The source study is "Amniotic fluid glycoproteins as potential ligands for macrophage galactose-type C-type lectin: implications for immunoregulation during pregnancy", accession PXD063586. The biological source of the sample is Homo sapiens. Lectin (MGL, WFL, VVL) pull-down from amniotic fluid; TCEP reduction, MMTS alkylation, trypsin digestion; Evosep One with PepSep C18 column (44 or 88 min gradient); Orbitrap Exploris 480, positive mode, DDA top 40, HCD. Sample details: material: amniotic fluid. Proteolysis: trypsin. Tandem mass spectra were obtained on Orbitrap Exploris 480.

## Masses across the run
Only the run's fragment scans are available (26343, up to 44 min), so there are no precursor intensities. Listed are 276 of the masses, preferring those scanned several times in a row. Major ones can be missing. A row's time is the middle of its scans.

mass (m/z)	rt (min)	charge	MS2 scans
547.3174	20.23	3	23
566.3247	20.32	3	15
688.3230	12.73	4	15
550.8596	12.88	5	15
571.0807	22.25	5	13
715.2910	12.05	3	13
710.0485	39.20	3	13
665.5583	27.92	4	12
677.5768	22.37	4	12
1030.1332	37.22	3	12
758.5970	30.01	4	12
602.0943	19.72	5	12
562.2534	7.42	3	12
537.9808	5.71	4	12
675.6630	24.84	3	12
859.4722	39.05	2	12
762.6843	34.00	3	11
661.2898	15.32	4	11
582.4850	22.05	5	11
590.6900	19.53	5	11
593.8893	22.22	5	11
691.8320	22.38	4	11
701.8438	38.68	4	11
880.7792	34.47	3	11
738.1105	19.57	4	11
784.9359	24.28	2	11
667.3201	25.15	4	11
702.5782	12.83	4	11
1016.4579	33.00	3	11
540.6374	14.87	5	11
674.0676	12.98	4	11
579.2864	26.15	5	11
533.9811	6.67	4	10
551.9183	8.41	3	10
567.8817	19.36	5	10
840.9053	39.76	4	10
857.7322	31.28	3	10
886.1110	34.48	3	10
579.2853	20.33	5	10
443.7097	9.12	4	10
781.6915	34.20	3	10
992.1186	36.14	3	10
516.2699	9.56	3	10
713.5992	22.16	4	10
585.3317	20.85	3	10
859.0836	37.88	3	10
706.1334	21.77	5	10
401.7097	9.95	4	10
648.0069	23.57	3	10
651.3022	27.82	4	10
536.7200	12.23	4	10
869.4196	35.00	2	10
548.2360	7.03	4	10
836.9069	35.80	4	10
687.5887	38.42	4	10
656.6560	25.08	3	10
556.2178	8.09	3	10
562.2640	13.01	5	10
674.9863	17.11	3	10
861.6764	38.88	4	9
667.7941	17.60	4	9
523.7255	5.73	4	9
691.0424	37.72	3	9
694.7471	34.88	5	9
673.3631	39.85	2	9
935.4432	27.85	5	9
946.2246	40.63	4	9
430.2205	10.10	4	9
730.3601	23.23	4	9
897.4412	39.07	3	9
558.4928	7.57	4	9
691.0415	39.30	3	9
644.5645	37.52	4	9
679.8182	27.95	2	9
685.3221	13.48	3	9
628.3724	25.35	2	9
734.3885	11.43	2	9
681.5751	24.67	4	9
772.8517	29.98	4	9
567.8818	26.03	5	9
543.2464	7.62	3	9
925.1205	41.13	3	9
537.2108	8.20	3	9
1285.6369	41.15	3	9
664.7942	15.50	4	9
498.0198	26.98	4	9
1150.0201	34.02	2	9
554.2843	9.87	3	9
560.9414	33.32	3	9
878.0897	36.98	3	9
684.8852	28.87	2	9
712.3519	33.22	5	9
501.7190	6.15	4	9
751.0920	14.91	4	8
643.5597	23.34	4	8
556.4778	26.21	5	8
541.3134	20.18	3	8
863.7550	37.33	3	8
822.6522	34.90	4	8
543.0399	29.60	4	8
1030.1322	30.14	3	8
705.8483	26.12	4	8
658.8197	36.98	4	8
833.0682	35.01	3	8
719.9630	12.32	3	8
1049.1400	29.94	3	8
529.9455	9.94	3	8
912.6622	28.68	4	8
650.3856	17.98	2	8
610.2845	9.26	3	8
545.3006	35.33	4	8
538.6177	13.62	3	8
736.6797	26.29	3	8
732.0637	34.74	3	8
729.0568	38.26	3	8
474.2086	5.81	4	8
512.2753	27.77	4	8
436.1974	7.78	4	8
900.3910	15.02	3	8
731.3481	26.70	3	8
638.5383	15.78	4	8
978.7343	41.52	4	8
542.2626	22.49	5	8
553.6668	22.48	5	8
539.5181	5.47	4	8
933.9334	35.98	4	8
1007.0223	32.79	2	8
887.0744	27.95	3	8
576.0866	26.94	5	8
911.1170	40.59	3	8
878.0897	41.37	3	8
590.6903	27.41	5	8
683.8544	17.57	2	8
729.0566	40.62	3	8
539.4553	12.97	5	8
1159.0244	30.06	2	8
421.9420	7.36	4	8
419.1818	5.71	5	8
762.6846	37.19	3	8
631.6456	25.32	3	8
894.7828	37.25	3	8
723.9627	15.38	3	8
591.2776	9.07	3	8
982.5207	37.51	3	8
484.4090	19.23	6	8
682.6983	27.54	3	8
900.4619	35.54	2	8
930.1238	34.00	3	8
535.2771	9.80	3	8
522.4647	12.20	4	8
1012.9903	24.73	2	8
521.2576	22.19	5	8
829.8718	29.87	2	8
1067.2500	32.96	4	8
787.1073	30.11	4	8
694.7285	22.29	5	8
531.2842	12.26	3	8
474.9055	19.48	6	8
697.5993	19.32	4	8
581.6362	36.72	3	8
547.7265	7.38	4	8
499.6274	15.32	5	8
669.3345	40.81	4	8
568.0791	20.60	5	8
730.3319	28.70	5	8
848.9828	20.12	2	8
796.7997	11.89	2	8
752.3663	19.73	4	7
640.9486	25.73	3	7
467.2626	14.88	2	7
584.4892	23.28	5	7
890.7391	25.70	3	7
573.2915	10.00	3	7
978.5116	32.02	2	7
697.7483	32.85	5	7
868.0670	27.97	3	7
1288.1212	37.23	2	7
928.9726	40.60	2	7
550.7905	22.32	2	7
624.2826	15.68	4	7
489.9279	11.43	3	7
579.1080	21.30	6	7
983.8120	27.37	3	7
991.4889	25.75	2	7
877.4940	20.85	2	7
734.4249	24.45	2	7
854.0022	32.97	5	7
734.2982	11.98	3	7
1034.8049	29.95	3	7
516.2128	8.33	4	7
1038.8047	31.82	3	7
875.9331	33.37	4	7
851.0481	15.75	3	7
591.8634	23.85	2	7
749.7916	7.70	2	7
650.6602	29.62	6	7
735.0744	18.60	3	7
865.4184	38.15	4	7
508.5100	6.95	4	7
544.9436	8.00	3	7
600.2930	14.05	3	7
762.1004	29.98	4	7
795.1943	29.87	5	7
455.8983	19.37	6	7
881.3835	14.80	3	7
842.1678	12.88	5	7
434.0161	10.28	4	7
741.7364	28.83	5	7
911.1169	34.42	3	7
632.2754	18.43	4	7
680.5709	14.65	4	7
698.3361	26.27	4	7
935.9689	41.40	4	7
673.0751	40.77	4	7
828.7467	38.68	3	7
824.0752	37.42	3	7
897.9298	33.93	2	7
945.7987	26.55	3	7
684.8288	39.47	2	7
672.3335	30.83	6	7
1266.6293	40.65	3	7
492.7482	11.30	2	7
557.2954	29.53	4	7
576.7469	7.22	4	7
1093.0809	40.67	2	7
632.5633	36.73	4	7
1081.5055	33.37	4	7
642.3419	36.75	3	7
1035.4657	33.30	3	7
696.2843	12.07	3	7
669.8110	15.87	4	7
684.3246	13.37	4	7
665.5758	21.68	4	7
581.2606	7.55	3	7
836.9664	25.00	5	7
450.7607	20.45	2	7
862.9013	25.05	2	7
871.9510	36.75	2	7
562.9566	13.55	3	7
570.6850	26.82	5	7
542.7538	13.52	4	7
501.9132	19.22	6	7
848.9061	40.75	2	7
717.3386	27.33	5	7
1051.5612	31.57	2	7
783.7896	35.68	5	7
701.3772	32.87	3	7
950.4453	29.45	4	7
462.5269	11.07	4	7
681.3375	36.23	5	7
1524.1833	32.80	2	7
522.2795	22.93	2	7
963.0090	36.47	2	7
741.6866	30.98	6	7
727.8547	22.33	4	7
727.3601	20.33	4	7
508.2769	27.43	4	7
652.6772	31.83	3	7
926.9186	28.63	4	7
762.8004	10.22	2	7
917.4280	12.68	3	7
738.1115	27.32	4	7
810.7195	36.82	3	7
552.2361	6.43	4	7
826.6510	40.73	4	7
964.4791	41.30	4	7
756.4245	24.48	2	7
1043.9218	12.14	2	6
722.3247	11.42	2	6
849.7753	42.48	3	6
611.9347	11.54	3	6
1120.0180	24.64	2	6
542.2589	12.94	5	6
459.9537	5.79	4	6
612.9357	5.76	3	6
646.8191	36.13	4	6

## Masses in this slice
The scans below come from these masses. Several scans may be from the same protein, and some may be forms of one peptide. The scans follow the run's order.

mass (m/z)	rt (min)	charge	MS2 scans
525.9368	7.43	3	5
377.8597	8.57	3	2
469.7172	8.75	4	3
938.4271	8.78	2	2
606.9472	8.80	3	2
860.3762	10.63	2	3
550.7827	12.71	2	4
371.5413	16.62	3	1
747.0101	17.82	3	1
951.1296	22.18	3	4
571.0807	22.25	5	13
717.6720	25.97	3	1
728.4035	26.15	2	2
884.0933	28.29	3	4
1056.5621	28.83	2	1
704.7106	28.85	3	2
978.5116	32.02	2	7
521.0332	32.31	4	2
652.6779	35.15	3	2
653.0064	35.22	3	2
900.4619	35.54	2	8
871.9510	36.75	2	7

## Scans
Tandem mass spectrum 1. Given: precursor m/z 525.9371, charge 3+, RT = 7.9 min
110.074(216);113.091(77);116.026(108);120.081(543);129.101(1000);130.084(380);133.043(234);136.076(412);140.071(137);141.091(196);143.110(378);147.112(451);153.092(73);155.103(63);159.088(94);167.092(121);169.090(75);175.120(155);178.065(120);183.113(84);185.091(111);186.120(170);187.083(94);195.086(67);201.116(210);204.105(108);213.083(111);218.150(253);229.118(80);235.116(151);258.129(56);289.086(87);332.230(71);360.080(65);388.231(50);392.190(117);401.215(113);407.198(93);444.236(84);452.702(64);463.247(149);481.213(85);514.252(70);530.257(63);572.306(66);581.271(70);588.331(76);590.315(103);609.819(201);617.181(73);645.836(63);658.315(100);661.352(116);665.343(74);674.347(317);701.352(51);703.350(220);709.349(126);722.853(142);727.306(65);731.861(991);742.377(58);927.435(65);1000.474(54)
What each peak is:
- 147.112: y1
- 218.150: y2
- 153.092: y3^2
- 463.247: y5
- 609.819: y11^2
- 674.347: y12^2
- 731.861: y13^2
- 229.118: b2
- 742.377: b6
- 129.101: y1-18
- 665.343: y12-18^2
- 722.853: y13-18^2
- 401.215: int. GK[+57.0215]AS
Suggested sequence: LDELRDEGK[+57.0215]ASSAK - possible, 50%; LDELRDE[+57.0215]GKASSAK - unlikely, 20%
Same sequence; the site is what is uncertain.

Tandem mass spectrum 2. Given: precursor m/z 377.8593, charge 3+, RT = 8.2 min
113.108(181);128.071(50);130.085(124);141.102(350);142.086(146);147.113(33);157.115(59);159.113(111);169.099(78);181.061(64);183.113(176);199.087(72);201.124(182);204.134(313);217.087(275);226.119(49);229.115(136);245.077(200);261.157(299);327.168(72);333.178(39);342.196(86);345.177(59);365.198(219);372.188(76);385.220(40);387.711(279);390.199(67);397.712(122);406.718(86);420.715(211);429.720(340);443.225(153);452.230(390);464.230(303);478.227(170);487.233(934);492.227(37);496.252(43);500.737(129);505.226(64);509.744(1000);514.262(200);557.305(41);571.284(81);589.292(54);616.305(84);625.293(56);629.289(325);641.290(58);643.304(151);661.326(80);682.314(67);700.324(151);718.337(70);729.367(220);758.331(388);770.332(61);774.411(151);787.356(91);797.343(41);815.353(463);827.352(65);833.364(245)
What each peak is:
- 147.113: y1
- 204.134: y2
- 390.199: y3
- 505.226: y4
- 661.326: y5
- 774.411: y6
- 387.711: y6^2
- 452.230: y7^2
- 509.744: y8^2
- 229.115: b2
- 130.085: y1-17
- 443.225: y7-18^2
- 500.737: y8-18^2
- 201.124: a2
- 372.188: p-17^3
- 385.220: int. LRD
- 514.262: int. DELR
- 571.284: int. LRDE[+57.0215]
Suggested sequence: LDELRDE[+57.0215]GK - possible, 40%; LDELRDEGK[+57.0215] - unlikely, 35%
Same sequence; the site is what is uncertain.

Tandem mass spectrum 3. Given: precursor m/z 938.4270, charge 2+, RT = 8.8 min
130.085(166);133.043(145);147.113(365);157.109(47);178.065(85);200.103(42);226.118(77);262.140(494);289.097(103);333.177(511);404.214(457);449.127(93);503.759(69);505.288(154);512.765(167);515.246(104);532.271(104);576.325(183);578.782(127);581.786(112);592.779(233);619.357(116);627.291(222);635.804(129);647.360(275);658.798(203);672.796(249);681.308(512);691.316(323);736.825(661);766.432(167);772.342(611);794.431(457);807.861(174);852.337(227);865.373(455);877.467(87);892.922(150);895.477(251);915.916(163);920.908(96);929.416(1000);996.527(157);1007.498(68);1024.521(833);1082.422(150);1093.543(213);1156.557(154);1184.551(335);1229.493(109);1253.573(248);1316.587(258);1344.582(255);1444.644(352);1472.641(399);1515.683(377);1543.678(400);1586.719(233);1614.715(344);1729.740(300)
What each peak is:
- 147.113: y1
- 262.140: y2
- 333.177: y3
- 404.214: y4
- 532.271: y5
- 852.337: y7
- 1082.422: y9
- 1229.493: y10
- 505.288: b3
- 576.325: b4
- 647.360: b5
- 794.431: b6
- 895.477: b7
- 1024.521: b8
- 512.765: b8^2
- 1184.551: b9
- 592.779: b9^2
- 1344.582: b10
- 672.796: b10^2
- 1472.641: b11
- 736.825: b11^2
- 1543.678: b12
- 772.342: b12^2
- 1614.715: b13
- 807.861: b13^2
- 1729.740: b14
- 865.373: b14^2
- 130.085: y1-17
- 515.246: y5-17
- 877.467: b7-18
- 1007.498: b8-17
- 503.759: b8-18^2
- 766.432: a6
- 996.527: a8
- 1156.557: a9
- 1316.587: a10
- 1444.644: a11
- 1515.683: a12
- 1586.719: a13
- 929.416: p-18^2
- 200.103: int. QA
- 289.097: int. C[+57.0215]Q
- 449.127: int. C[+57.0215]C[+57.0215]Q
- 133.043: imm. C(cam)
Suggested sequence: RYK[+57.0215]AAFTEC[+57.0215]C[+57.0215]QAADK - likely, 70%

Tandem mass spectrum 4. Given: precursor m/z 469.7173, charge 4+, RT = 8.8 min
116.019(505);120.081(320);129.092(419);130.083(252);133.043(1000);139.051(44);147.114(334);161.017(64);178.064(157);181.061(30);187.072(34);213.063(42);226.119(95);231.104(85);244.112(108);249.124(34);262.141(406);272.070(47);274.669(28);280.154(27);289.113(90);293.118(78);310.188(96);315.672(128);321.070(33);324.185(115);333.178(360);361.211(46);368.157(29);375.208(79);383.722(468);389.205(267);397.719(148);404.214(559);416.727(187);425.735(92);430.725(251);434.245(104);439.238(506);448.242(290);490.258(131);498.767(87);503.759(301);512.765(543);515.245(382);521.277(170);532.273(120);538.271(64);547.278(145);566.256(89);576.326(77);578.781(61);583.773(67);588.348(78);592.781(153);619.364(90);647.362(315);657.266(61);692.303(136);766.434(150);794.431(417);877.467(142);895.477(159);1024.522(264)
What each peak is:
- 147.114: y1
- 262.141: y2
- 333.178: y3
- 404.214: y4
- 532.273: y5
- 692.303: y6
- 576.326: b4
- 647.362: b5
- 324.185: b5^2
- 794.431: b6
- 397.719: b6^2
- 895.477: b7
- 448.242: b7^2
- 1024.522: b8
- 512.765: b8^2
- 592.781: b9^2
- 515.245: y5-17
- 280.154: b4-17^2
- 315.672: b5-17^2
- 389.205: b6-17^2
- 877.467: b7-18
- 439.238: b7-18^2
- 503.759: b8-18^2
- 583.773: b9-18^2
- 619.364: a5
- 766.434: a6
- 187.072: int. AD
- 249.124: int. FT
- 321.070: int. C[+57.0215]C[+57.0215]
- 120.081: imm. F
- 133.043: imm. C(cam)
Suggested sequence: RYK[+57.0215]AAFTEC[+57.0215]C[+57.0215]QAADK - possible, 50%; [+57.0215]-RYKAAFTEC[+57.0215]C[+57.0215]QAADK - unlikely, 20%
Same sequence; the site is what is uncertain.

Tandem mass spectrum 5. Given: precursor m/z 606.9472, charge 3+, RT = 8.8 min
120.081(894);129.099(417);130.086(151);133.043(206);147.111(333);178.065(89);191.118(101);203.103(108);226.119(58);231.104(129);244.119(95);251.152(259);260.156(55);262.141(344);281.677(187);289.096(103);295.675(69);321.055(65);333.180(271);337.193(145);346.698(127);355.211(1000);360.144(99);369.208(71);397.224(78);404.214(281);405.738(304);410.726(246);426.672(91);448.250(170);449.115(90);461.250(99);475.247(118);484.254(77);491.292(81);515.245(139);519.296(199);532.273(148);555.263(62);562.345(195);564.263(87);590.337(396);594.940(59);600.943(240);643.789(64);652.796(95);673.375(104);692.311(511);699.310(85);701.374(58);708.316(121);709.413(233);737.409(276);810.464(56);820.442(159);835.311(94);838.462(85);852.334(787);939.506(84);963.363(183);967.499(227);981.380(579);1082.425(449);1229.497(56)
What each peak is:
- 147.111: y1
- 262.141: y2
- 333.180: y3
- 404.214: y4
- 532.273: y5
- 692.311: y6
- 852.334: y7
- 426.672: y7^2
- 981.380: y8
- 1082.425: y9
- 1229.497: y10
- 519.296: b4
- 260.156: b4^2
- 590.337: b5
- 295.675: b5^2
- 737.409: b6
- 369.208: b6^2
- 838.462: b7
- 967.499: b8
- 484.254: b8^2
- 564.263: b9^2
- 708.316: b11^2
- 130.086: y1-17
- 515.245: y5-17
- 835.311: y7-17
- 963.363: y8-18
- 251.152: b4-18^2
- 820.442: b7-18
- 410.726: b7-18^2
- 475.247: b8-18^2
- 555.263: b9-18^2
- 699.310: b11-18^2
- 562.345: a5
- 709.413: a6
- 810.464: a7
- 939.506: a8
- 600.943: p-18^3
- 289.096: int. C[+57.0215]Q
- 120.081: imm. F
- 133.043: imm. C(cam)
Suggested sequence: RYKAAFTEC[+57.0215]C[+57.0215]QAADK - confident, 99%

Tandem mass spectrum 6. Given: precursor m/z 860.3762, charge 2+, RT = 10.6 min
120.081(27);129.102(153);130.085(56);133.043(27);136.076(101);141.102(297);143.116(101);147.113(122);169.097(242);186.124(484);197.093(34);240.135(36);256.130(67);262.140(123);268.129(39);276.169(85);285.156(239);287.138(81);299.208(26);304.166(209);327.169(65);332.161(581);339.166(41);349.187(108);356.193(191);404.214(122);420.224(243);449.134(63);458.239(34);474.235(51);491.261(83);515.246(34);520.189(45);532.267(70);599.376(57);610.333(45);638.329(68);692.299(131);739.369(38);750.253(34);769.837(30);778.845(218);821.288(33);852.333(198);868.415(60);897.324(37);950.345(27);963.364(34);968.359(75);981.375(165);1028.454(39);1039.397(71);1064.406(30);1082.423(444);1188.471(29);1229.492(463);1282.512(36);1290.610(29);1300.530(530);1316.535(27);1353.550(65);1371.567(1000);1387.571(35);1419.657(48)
Compared with scan 5, this peptide measures about 99.08 Da lighter. Recurring here: that scan's y2, y4, y5, y6, y7, y8, y9 and y10. Shifted by that mass: scan 5's b4 to 420.224 (b3 here), b5 to 491.261 (b4 here), b6 to 638.329 (b5 here), b7 to 739.369 (b6 here), b8 to 868.415 (b7 here).
What each peak is:
- 147.113: y1
- 262.140: y2
- 404.214: y4
- 532.267: y5
- 692.299: y6
- 852.333: y7
- 981.375: y8
- 1082.423: y9
- 1229.492: y10
- 1300.530: y11
- 1371.567: y12
- 778.845: y13^2
- 349.187: b2
- 420.224: b3
- 491.261: b4
- 638.329: b5
- 739.369: b6
- 868.415: b7
- 1028.454: b8
- 1188.471: b9
- 1316.535: b10
- 1387.571: b11
- 129.102: y1-18
- 130.085: y1-17
- 515.246: y5-17
- 963.364: y8-18
- 1064.406: y9-18
- 1282.512: y11-18
- 1353.550: y12-18
- 769.837: y13-18^2
- 332.161: b2-17
- 474.235: b4-17
- 610.333: a5
- 120.081: imm. F
- 133.043: imm. C(cam)
- 136.076: imm. Y
Suggested sequence: YK[+57.0215]AAFTEC[+57.0215]C[+57.0215]QAADK - likely, 75%

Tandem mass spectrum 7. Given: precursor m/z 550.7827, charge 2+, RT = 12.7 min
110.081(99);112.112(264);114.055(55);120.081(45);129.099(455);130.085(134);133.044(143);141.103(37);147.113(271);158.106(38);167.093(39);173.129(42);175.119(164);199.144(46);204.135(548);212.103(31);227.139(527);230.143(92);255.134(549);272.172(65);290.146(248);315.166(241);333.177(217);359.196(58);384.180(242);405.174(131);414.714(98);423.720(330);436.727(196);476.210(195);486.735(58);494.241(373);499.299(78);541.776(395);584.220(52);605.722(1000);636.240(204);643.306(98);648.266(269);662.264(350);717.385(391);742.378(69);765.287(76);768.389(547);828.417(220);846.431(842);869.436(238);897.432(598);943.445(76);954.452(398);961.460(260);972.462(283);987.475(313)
What each peak is:
- 147.113: y1
- 204.135: y2
- 333.177: y3
- 717.385: y6
- 359.196: y6^2
- 846.431: y7
- 423.720: y7^2
- 961.460: y8
- 255.134: b2
- 384.180: b3
- 768.389: b6
- 897.432: b7
- 954.452: b8
- 130.085: y1-17
- 315.166: y3-18
- 828.417: y7-18
- 414.714: y7-18^2
- 943.445: y8-18
- 112.112: a1
- 227.139: a2
- 869.436: a7
- 541.776: p-18^2
Suggested sequence: [+26.0157]-LDELRDEGK - likely, 65%

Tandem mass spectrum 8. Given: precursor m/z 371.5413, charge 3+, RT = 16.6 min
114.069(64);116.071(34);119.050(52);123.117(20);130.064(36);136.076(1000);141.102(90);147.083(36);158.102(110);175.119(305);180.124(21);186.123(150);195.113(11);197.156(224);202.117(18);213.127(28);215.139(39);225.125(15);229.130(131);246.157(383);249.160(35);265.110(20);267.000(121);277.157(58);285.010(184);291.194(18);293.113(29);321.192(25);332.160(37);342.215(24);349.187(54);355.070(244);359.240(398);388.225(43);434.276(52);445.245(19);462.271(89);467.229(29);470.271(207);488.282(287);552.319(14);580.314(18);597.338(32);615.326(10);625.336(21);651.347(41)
What each peak is:
- 175.119: y1
- 246.157: y2
- 359.240: y3
- 180.124: y3^2
- 488.282: y4
- 651.347: y5
- 186.123: b1
- 349.187: b2
- 462.271: b3
- 625.336: b4
- 229.130: y2-17
- 342.215: y3-17
- 470.271: y4-18
- 332.160: b2-17
- 445.245: b3-17
- 321.192: a2
- 434.276: a3
- 597.338: a4
- 249.160: int. YL-28
- 277.157: int. YL
- 293.113: int. YE
- 136.076: imm. Y
Suggested sequence: [+57.0215]-KYLYEIAR - possible, 45%; K[+57.0215]YLYEIAR - possible, 40%
Same sequence; the site is what is uncertain.

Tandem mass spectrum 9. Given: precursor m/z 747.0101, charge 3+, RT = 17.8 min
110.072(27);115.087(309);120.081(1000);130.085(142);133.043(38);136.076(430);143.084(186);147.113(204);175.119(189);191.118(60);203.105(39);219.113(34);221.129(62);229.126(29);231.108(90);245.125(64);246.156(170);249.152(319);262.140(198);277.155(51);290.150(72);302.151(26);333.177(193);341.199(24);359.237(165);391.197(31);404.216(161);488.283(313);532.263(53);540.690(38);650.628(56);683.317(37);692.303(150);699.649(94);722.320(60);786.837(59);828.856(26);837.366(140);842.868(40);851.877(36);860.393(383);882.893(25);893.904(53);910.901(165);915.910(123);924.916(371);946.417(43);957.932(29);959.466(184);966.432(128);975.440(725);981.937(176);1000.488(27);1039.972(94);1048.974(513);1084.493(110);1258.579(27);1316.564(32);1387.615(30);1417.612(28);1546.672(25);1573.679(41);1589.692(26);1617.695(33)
What each peak is: none
Suggested sequence: not identified

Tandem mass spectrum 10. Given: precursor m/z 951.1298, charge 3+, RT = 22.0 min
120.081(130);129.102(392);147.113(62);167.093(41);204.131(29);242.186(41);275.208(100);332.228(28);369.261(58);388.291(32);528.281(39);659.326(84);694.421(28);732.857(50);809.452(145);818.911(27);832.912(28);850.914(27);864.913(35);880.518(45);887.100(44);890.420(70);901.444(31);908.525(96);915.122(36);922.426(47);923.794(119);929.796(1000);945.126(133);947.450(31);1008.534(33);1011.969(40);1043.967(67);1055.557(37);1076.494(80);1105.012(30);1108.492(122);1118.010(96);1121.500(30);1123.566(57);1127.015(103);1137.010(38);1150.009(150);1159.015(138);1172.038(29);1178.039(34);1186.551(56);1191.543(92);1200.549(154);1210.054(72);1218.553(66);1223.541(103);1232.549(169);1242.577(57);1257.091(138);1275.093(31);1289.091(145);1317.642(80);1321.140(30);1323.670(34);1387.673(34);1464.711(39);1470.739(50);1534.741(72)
What each peak is:
- 147.113: y1
- 275.208: y2
- 388.291: y3
- 1008.534: y8
- 1123.566: y9
- 1317.642: y10
- 659.326: y10^2
- 1464.711: y11
- 732.857: y11^2
- 369.261: b3
- 694.421: b6
- 809.452: b7
- 908.525: b8
- 1055.557: b9
- 528.281: b9^2
- 1387.673: b12
- 1534.741: b13
- 864.913: b14^2
- 922.426: b15^2
- 1043.967: b17^2
- 1108.492: b18^2
- 1159.015: b19^2
- 1232.549: b20^2
- 1289.091: b21^2
- 129.102: y1-18
- 1323.670: b12-64
- 1470.739: b13-64
- 1150.009: b19-18^2
- 1223.541: b20-18^2
- 929.796: p-64^3
- 945.126: p-18^3
- 242.186: int. LK
- 120.081: imm. F
Suggested sequence: LVRPEVDVM[+15.9949]C[+57.0215]TAFH[+57.0215]DNEETFLKK - probable, 90%

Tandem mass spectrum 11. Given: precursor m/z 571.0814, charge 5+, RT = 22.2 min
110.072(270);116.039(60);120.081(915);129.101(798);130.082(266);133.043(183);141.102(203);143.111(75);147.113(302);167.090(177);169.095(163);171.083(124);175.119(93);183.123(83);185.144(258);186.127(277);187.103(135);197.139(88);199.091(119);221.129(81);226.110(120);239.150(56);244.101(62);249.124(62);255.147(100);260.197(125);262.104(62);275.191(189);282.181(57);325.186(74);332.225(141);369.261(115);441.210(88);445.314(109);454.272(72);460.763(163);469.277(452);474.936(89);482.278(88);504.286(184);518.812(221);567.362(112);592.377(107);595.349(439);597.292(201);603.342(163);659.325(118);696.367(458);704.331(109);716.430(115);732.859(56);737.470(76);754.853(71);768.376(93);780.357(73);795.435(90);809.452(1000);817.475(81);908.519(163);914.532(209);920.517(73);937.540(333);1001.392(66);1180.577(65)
Same neutral mass as scan 10, in a different charge state and at about the same time. A modification may sit on another residue here, which would move the fragments between the two sites. The peaks in common include that scan's b3, b7, b8, y1, y10^2 and y11^2.
What each peak is:
- 147.113: y1
- 332.225: y2
- 445.314: y3
- 592.377: y4
- 1180.577: y9
- 659.325: y10^2
- 732.859: y11^2
- 768.376: y12^2
- 369.261: b3
- 809.452: b7
- 908.519: b8
- 129.101: y1-18
- 110.072: imm. H
- 120.081: imm. F
- 133.043: imm. C(cam)
Suggested sequence: LVRPEVDVM[+15.9949]C[+57.0215]TAFHDNEETFLK[+57.0215]K - probable, 90%

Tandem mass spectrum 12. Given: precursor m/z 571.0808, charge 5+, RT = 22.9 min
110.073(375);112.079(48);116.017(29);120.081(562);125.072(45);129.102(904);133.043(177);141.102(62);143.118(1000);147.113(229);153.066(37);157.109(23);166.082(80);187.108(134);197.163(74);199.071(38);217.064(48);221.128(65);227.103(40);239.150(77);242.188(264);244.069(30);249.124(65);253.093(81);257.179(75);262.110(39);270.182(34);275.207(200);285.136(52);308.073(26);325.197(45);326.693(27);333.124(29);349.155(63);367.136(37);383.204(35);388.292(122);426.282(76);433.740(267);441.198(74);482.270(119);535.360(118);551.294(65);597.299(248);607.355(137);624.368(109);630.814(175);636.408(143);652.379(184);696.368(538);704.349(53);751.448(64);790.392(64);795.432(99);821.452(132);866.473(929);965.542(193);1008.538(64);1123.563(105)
Same neutral mass as scan 10, in a different charge state. A modification may sit on another residue here, which would move the fragments between the two sites. Shared peaks include scan 10's y1, y2, y3, y8 and y9.
What each peak is:
- 147.113: y1
- 275.207: y2
- 388.292: y3
- 535.360: y4
- 636.408: y5
- 1008.538: y8
- 1123.563: y9
- 630.814: y10^2
- 704.349: y11^2
- 790.392: y13^2
- 270.182: b2
- 426.282: b3
- 652.379: b5
- 326.693: b5^2
- 751.448: b6
- 866.473: b7
- 433.740: b7^2
- 965.542: b8
- 129.102: y1-18
- 143.118: a1
- 242.188: a2
- 221.128: int. TF-28
- 227.103: int. PE
- 249.124: int. TF
- 253.093: int. HD
- 285.136: int. FH
- 308.073: int. M[+15.9949]C[+57.0215]
- 333.124: int. C[+57.0215]TA
- 367.136: int. HDN
- 383.204: int. RPE
- 441.198: int. PEVD
- 482.270: int. VRPE
- 110.073: imm. H
- 120.081: imm. F
- 133.043: imm. C(cam)
Suggested sequence: [+57.0215]-LVRPEVDVM[+15.9949]C[+57.0215]TAFHDNEETFLKK - likely, 70%

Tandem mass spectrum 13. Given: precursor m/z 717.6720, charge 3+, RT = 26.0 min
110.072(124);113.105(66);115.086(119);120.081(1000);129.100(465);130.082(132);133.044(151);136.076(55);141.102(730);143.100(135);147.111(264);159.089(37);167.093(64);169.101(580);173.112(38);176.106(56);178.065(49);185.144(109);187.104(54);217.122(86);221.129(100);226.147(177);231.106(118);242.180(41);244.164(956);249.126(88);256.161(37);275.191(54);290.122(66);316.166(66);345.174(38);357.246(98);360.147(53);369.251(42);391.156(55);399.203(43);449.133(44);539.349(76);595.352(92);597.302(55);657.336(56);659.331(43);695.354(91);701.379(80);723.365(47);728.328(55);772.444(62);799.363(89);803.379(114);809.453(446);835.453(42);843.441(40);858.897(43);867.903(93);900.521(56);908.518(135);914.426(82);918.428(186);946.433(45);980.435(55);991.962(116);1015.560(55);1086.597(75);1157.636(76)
What each peak is:
- 147.111: y1
- 244.164: y2
- 357.246: y3
- 772.444: y7
- 900.521: y8
- 1015.560: y9
- 1086.597: y10
- 1157.636: y11
- 723.365: y13^2
- 803.379: y14^2
- 867.903: y15^2
- 918.428: y16^2
- 991.962: y17^2
- 169.101: b2
- 316.166: b3
- 858.897: y15-18^2
- 399.203: b4-18
- 141.102: a2
- 221.129: int. FT-28
- 249.126: int. FT
- 120.081: imm. F
- 133.044: imm. C(cam)
Suggested sequence: [+26.0157]-AAFTEC[+57.0215]C[+57.0215]QAADKAAC[+57.0215]LLPK - probable, 85%

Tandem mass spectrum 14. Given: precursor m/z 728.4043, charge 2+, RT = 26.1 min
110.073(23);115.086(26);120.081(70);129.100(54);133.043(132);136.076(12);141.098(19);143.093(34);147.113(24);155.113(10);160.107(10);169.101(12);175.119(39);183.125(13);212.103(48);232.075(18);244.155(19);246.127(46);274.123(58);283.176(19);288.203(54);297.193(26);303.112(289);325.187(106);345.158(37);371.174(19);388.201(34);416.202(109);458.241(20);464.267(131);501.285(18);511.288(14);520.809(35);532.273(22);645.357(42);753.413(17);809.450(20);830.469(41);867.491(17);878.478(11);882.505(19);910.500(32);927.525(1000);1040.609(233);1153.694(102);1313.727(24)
What each peak is:
- 175.119: y1
- 288.203: y2
- 532.273: y4
- 645.357: y5
- 830.469: y6
- 927.525: y7
- 464.267: y7^2
- 1040.609: y8
- 520.809: y8^2
- 1153.694: y9
- 1313.727: y10
- 303.112: b3
- 910.500: y7-17
- 115.086: a2
- 232.075: int. AC[+57.0215]
- 246.127: int. C[+57.0215]L-28
- 274.123: int. C[+57.0215]L
- 283.176: int. PK[+57.0215]
- 345.158: int. AC[+57.0215]L
- 458.241: int. AC[+57.0215]LL
- 511.288: int. PK[+57.0215]LD
- 753.413: int. PK[+57.0215]LDEL
- 133.043: imm. C(cam)
Suggested sequence: AAC[+57.0215]LLPK[+57.0215]LDELR - probable, 90%

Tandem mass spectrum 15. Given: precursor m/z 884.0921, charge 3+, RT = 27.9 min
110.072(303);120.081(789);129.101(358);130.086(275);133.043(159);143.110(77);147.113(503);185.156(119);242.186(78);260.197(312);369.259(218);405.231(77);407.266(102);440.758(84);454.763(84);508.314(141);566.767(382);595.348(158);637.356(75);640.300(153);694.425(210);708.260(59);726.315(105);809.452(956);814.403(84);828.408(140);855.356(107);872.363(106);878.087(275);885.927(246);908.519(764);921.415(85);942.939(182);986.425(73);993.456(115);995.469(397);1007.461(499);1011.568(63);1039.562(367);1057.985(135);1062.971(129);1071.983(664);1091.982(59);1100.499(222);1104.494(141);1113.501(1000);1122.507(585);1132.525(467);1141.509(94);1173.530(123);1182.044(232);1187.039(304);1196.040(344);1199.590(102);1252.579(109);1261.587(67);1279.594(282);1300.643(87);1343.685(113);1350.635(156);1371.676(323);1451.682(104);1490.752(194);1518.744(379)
Against scan 10, this peptide measures about 201.11 Da lighter. Recurring here: scan 10's b3, b6, b7, b8 and y1.
What each peak is:
- 147.113: y1
- 260.197: y2
- 407.266: y3
- 508.314: y4
- 637.356: y5
- 995.469: y8
- 1132.525: y9
- 566.767: y9^2
- 1279.594: y10
- 640.300: y10^2
- 1350.635: y11
- 1451.682: y12
- 921.415: y15^2
- 1141.509: y19^2
- 369.259: b3
- 694.425: b6
- 809.452: b7
- 405.231: b7^2
- 908.519: b8
- 454.763: b8^2
- 1039.562: b9
- 1199.590: b10
- 1300.643: b11
- 1371.676: b12
- 1518.744: b13
- 828.408: b14^2
- 885.927: b15^2
- 942.939: b16^2
- 1007.461: b17^2
- 1071.983: b18^2
- 1122.507: b19^2
- 1196.040: b20^2
- 1252.579: b21^2
- 129.101: y1-18
- 130.086: y1-17
- 242.186: y2-18
- 1261.587: y10-18
- 1062.971: b18-18^2
- 1113.501: b19-18^2
- 1187.039: b20-18^2
- 1011.568: a9
- 1343.685: a12
- 1490.752: a13
- 878.087: p-18^3
- 110.072: imm. H
- 120.081: imm. F
- 133.043: imm. C(cam)
Suggested sequence: LVRPEVDVMC[+57.0215]TAFHDNEETFLK - confident, 99%

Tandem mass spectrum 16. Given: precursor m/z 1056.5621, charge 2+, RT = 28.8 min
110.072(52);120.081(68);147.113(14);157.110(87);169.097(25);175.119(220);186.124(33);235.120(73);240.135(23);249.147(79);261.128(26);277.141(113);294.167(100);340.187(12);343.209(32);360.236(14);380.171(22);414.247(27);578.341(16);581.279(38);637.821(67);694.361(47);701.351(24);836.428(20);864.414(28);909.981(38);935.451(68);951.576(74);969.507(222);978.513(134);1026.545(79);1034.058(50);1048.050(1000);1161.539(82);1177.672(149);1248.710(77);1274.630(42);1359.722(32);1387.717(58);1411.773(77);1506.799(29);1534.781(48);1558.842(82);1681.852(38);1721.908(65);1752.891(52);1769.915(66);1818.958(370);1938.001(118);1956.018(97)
What each peak is:
- 175.119: y1
- 360.236: y2
- 578.341: y4
- 951.576: y7
- 1177.672: y9
- 1248.710: y10
- 1411.773: y11
- 1558.842: y12
- 1721.908: y13
- 1818.958: y14
- 909.981: y14^2
- 1956.018: y15
- 978.513: y15^2
- 294.167: b2
- 701.351: b5
- 864.414: b6
- 935.451: b7
- 1161.539: b9
- 581.279: b9^2
- 1274.630: b10
- 637.821: b10^2
- 1387.717: b11
- 694.361: b11^2
- 1534.781: b12
- 1681.852: b13
- 1752.891: b14
- 1938.001: b15
- 969.507: b15^2
- 157.110: y1-18
- 343.209: y2-17
- 414.247: y3-17
- 277.141: b2-17
- 1359.722: a11
- 1506.799: a12
- 1048.050: p-17^2
- 169.097: int. AP
- 235.120: int. HP
- 340.187: int. PEL
- 110.072: imm. H
- 120.081: imm. F
Suggested sequence: RHPYFYAPELLFFAK[+57.0215]R - probable, 90%

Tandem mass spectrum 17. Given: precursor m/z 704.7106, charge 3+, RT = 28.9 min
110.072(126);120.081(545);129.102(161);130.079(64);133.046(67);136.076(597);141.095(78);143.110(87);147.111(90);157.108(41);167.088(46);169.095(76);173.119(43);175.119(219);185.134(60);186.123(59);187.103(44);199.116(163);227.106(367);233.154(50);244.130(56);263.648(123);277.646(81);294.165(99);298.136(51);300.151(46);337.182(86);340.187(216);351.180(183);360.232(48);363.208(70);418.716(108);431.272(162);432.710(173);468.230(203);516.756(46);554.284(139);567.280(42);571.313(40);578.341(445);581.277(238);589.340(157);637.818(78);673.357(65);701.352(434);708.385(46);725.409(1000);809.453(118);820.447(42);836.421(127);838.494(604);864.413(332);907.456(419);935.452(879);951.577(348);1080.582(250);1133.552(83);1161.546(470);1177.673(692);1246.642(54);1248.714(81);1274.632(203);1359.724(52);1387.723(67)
The same neutral mass as scan 16, in a different charge state and at about the same time. Shared peaks include scan 16's b10^2, b11, y1, y2, y4, y7, y9 and y10.
What each peak is:
- 175.119: y1
- 360.232: y2
- 431.272: y3
- 578.341: y4
- 725.409: y5
- 363.208: y5^2
- 838.494: y6
- 951.577: y7
- 1177.673: y9
- 589.340: y9^2
- 1248.714: y10
- 294.165: b2
- 554.284: b4
- 277.646: b4^2
- 701.352: b5
- 351.180: b5^2
- 864.413: b6
- 432.710: b6^2
- 935.452: b7
- 468.230: b7^2
- 516.756: b8^2
- 1161.546: b9
- 581.277: b9^2
- 1274.632: b10
- 637.818: b10^2
- 1387.723: b11
- 157.108: y1-18
- 708.385: y5-17
- 673.357: a5
- 836.421: a6
- 907.456: a7
- 1133.552: a9
- 1246.642: a10
- 1359.724: a11
- 169.095: int. AP
- 340.187: int. PEL
- 110.072: imm. H
- 120.081: imm. F
- 136.076: imm. Y
Suggested sequence: RHPYFYAPELLFFAK[+57.0215]R - probable, 90%

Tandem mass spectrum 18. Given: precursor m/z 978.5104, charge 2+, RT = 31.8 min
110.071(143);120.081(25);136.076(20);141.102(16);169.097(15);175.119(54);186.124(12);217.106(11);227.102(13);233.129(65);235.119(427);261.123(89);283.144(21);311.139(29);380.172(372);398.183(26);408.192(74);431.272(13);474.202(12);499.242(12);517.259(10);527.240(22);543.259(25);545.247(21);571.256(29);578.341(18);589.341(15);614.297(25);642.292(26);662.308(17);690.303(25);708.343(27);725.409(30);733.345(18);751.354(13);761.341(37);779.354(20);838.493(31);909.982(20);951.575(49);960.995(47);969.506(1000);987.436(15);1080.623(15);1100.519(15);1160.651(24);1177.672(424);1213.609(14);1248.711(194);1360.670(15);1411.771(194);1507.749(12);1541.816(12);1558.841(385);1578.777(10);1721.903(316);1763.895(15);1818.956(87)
Against scan 16, this peptide measures about 156.10 Da lighter. Recurring here: scan 16's y7, y9, y10, y11, y12, y13, y14 and y14^2. Moved by the same mass: that scan's b5 to 545.247 (b4 here), b7 to 779.354 (b6 here).
What each peak is:
- 175.119: y1
- 431.272: y3
- 578.341: y4
- 725.409: y5
- 838.493: y6
- 951.575: y7
- 1080.623: y8
- 1177.672: y9
- 589.341: y9^2
- 1248.711: y10
- 1411.771: y11
- 1558.841: y12
- 1721.903: y13
- 1818.956: y14
- 909.982: y14^2
- 235.119: b2
- 398.183: b3
- 545.247: b4
- 779.354: b6
- 1160.651: y9-17
- 1541.816: y12-17
- 217.106: b2-18
- 380.172: b3-18
- 527.240: b4-18
- 690.303: b5-18
- 761.341: b6-18
- 987.436: b8-18
- 1100.519: b9-18
- 1213.609: b10-18
- 1360.670: b11-18
- 1507.749: b12-18
- 1578.777: b13-18
- 1763.895: b14-18
- 517.259: a4
- 751.354: a6
- 969.506: p-18^2
- 141.102: int. AP-28
- 169.097: int. AP
- 227.102: int. PE
- 233.129: int. PY-28
- 261.123: int. PY
- 283.144: int. YF-28
- 311.139: int. YF
- 408.192: int. PYF
- 474.202: int. YFY
- 571.256: int. PYFY
- 642.292: int. PYFYA
- 110.071: imm. H
- 120.081: imm. F
- 136.076: imm. Y
Suggested sequence: HPYFYAPELLFFAK[+57.0215]R - likely, 75%

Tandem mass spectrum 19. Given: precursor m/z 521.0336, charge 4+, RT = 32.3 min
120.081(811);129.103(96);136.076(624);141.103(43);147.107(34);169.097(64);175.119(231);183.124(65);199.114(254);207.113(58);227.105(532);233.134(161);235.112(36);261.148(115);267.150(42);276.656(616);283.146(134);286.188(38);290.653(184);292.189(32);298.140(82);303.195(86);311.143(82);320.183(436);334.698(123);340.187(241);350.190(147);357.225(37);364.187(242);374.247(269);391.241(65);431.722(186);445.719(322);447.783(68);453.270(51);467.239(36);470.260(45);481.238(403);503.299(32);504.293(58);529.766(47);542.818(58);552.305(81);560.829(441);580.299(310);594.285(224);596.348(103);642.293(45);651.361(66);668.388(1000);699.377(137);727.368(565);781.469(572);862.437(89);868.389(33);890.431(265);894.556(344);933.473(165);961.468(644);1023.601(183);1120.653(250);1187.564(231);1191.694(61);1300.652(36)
What each peak is:
- 175.119: y1
- 374.247: y3
- 668.388: y5
- 334.698: y5^2
- 781.469: y6
- 391.241: y6^2
- 894.556: y7
- 447.783: y7^2
- 1023.601: y8
- 1120.653: y9
- 560.829: y9^2
- 1191.694: y10
- 596.348: y10^2
- 183.124: b1
- 320.183: b2
- 580.299: b4
- 290.653: b4^2
- 727.368: b5
- 364.187: b5^2
- 890.431: b6
- 445.719: b6^2
- 961.468: b7
- 481.238: b7^2
- 529.766: b8^2
- 1187.564: b9
- 594.285: b9^2
- 1300.652: b10
- 286.188: y2-17
- 357.225: y3-17
- 504.293: y4-17
- 651.361: y5-17
- 503.299: y8-18^2
- 292.189: a2
- 552.305: a4
- 699.377: a5
- 862.437: a6
- 933.473: a7
- 141.103: int. AP-28
- 169.097: int. AP
- 298.140: int. APE
- 340.187: int. PEL
- 453.270: int. PELL
- 642.293: int. PYFYA
- 120.081: imm. F
- 136.076: imm. Y
Suggested sequence: [+26.0157]-RHPYFYAPELLFFAKR - probable, 85%

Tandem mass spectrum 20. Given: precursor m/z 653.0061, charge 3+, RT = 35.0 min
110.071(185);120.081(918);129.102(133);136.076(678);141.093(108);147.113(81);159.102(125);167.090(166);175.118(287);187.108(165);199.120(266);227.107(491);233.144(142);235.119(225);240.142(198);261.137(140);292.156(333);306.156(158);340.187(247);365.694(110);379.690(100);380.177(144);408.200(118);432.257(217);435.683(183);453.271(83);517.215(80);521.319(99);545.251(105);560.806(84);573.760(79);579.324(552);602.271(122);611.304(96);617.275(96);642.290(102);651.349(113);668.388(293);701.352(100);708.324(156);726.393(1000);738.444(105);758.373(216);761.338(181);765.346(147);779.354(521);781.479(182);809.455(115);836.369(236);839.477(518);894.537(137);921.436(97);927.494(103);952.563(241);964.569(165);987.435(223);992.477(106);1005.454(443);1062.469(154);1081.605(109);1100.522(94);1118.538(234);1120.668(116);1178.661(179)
What each peak is:
- 175.118: y1
- 432.257: y3
- 579.324: y4
- 726.393: y5
- 839.477: y6
- 952.563: y7
- 1081.605: y8
- 1178.661: y9
- 235.119: b2
- 545.251: b4
- 708.324: b5
- 779.354: b6
- 1005.454: b8
- 1118.538: b9
- 380.177: b3-18
- 761.338: b6-18
- 987.435: b8-18
- 1100.522: b9-18
- 340.187: int. PEL
- 453.271: int. PELL
- 642.290: int. PYFYA
- 110.071: imm. H
- 120.081: imm. F
- 136.076: imm. Y
Suggested sequence: HPYFYAPELLFFAK[+58.0055]R - likely, 75%

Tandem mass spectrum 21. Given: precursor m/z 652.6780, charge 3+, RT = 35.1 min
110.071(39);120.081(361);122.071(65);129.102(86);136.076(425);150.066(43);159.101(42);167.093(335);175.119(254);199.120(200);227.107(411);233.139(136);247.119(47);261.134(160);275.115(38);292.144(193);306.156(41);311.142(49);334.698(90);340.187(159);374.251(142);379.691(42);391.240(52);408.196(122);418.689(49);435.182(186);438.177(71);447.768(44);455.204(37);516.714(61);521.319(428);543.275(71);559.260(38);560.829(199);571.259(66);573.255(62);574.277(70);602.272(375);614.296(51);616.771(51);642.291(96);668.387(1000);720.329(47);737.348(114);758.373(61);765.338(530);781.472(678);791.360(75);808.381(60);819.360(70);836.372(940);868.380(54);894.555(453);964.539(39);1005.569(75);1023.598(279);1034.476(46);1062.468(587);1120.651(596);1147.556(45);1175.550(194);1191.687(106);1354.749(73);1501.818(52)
Compared with scan 19, this peptide measures about 125.09 Da lighter. The peaks in common include that scan's y5^2, y6, y6^2, y7, y8, y9, y9^2 and y10. Moved by the same mass, divided by the ion's charge: that scan's b4 to 455.204 (b3 here), b5 to 602.272 (b4 here), b6 to 765.338 (b5 here), b7 to 836.372 (b6 here), b7^2 to 418.689 (b6^2 here).
What each peak is:
- 175.119: y1
- 374.251: y3
- 521.319: y4
- 668.387: y5
- 334.698: y5^2
- 781.472: y6
- 391.240: y6^2
- 894.555: y7
- 1023.598: y8
- 1120.651: y9
- 560.829: y9^2
- 1191.687: y10
- 1354.749: y11
- 1501.818: y12
- 292.144: b2
- 455.204: b3
- 602.272: b4
- 765.338: b5
- 836.372: b6
- 418.689: b6^2
- 1062.468: b8
- 1175.550: b9
- 167.093: a1
- 574.277: a4
- 808.381: a6
- 1034.476: a8
- 1147.556: a9
- 340.187: int. PEL
- 571.259: int. PYFY
- 642.291: int. PYFYA
- 110.071: imm. H
- 120.081: imm. F
- 136.076: imm. Y
Suggested sequence: H[+57.0215]PYFYAPELLFFAKR - likely, 65%; [+57.0215]-HPYFYAPELLFFAKR - unlikely, 5%
Same sequence; the site is what is uncertain.

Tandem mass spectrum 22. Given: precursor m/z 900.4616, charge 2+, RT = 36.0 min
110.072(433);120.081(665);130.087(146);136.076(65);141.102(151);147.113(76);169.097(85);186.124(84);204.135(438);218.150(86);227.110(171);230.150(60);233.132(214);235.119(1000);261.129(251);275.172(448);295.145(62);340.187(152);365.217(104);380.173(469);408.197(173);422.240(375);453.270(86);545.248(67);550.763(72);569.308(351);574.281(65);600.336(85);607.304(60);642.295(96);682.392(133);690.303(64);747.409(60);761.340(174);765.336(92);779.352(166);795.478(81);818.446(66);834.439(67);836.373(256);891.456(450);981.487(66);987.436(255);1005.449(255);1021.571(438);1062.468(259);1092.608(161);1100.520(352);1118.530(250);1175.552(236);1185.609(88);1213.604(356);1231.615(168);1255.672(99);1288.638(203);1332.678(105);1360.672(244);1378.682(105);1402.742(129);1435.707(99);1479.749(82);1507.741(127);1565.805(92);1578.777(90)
What each peak is: none
Suggested sequence: unidentified

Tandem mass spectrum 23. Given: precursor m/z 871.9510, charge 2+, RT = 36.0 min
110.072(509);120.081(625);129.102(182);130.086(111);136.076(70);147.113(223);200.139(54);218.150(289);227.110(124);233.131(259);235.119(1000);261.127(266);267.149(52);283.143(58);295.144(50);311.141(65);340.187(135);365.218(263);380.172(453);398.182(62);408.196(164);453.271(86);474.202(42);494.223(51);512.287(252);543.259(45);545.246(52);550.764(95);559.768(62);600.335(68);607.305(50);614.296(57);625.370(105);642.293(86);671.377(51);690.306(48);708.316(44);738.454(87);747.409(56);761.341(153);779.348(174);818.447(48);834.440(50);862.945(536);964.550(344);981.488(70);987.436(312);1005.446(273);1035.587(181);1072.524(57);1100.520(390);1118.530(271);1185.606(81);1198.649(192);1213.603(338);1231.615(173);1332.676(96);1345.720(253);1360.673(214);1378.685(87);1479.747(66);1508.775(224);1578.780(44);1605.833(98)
What each peak is:
- 147.113: y1
- 218.150: y2
- 365.218: y3
- 512.287: y4
- 625.370: y5
- 738.454: y6
- 964.550: y8
- 1035.587: y9
- 1198.649: y10
- 1345.720: y11
- 1508.775: y12
- 1605.833: y13
- 235.119: b2
- 398.182: b3
- 545.246: b4
- 708.316: b5
- 779.348: b6
- 1005.446: b8
- 1118.530: b9
- 559.768: b9^2
- 1231.615: b10
- 1378.685: b11
- 129.102: y1-18
- 130.086: y1-17
- 200.139: y2-18
- 380.172: b3-18
- 690.306: b5-18
- 761.341: b6-18
- 987.436: b8-18
- 494.223: b8-18^2
- 1100.520: b9-18
- 550.764: b9-18^2
- 1213.603: b10-18
- 607.305: b10-18^2
- 1360.673: b11-18
- 1578.780: b13-18
- 862.945: p-18^2
- 267.149: int. FF-28
- 283.143: int. YF-28
- 295.144: int. FF
- 311.141: int. YF
- 340.187: int. PEL
- 453.271: int. PELL
- 474.202: int. YFY
- 600.335: int. PELLF
- 642.293: int. PYFYA
- 747.409: int. PELLFF
- 110.072: imm. H
- 120.081: imm. F
- 136.076: imm. Y
Suggested sequence: HPYFYAPELLFFAK - confident, 99%

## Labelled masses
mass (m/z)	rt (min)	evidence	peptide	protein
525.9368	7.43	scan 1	LDELRDEGK[+57.0215]ASSAK (uncertain)	ALB, if the peptide is right
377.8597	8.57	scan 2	LDELRDE[+57.0215]GK (only a guess)	ALB, if the peptide is right
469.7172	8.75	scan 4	RYK[+57.0215]AAFTEC[+57.0215]C[+57.0215]QAADK (uncertain)	ALB, if the peptide is right
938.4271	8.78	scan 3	RYK[+57.0215]AAFTEC[+57.0215]C[+57.0215]QAADK (uncertain)	ALB, if the peptide is right
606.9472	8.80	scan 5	RYKAAFTEC[+57.0215]C[+57.0215]QAADK	ALB
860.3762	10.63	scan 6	YK[+57.0215]AAFTEC[+57.0215]C[+57.0215]QAADK (uncertain)	ALB, if the peptide is right
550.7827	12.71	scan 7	[+26.0157]-LDELRDEGK (uncertain)	ALB, if the peptide is right
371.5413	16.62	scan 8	[+57.0215]-KYLYEIAR (site uncertain)	ALB
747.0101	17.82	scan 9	unknown	-
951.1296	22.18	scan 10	LVRPEVDVM[+15.9949]C[+57.0215]TAFH[+57.0215]DNEETFLKK	ALB
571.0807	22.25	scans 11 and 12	LVRPEVDVM[+15.9949]C[+57.0215]TAFHDNEETFLK[+57.0215]K	ALB
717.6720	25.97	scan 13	[+26.0157]-AAFTEC[+57.0215]C[+57.0215]QAADKAAC[+57.0215]LLPK	ALB
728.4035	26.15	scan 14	AAC[+57.0215]LLPK[+57.0215]LDELR	ALB
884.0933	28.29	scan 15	LVRPEVDVMC[+57.0215]TAFHDNEETFLK	ALB
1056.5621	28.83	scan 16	RHPYFYAPELLFFAK[+57.0215]R	ALB
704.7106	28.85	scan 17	RHPYFYAPELLFFAK[+57.0215]R	ALB
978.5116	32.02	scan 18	HPYFYAPELLFFAK[+57.0215]R (uncertain)	ALB, if the peptide is right
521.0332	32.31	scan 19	[+26.0157]-RHPYFYAPELLFFAKR	ALB
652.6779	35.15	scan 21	H[+57.0215]PYFYAPELLFFAKR (uncertain)	ALB, if the peptide is right
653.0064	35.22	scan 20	HPYFYAPELLFFAK[+58.0055]R (uncertain)	ALB, if the peptide is right
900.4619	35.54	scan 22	unknown	-
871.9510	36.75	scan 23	HPYFYAPELLFFAK	ALB

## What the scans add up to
- Scans 5, 8, 10, 11, 13, 14, 15, 16, 17, 19 and 23: 8 peptides of Albumin (ALB, P02768). These scans cover residues 139-210 of its 609 residues. Scans 1, 2, 3, 4, 6, 7, 12, 18, 20 and 21 may belong here too.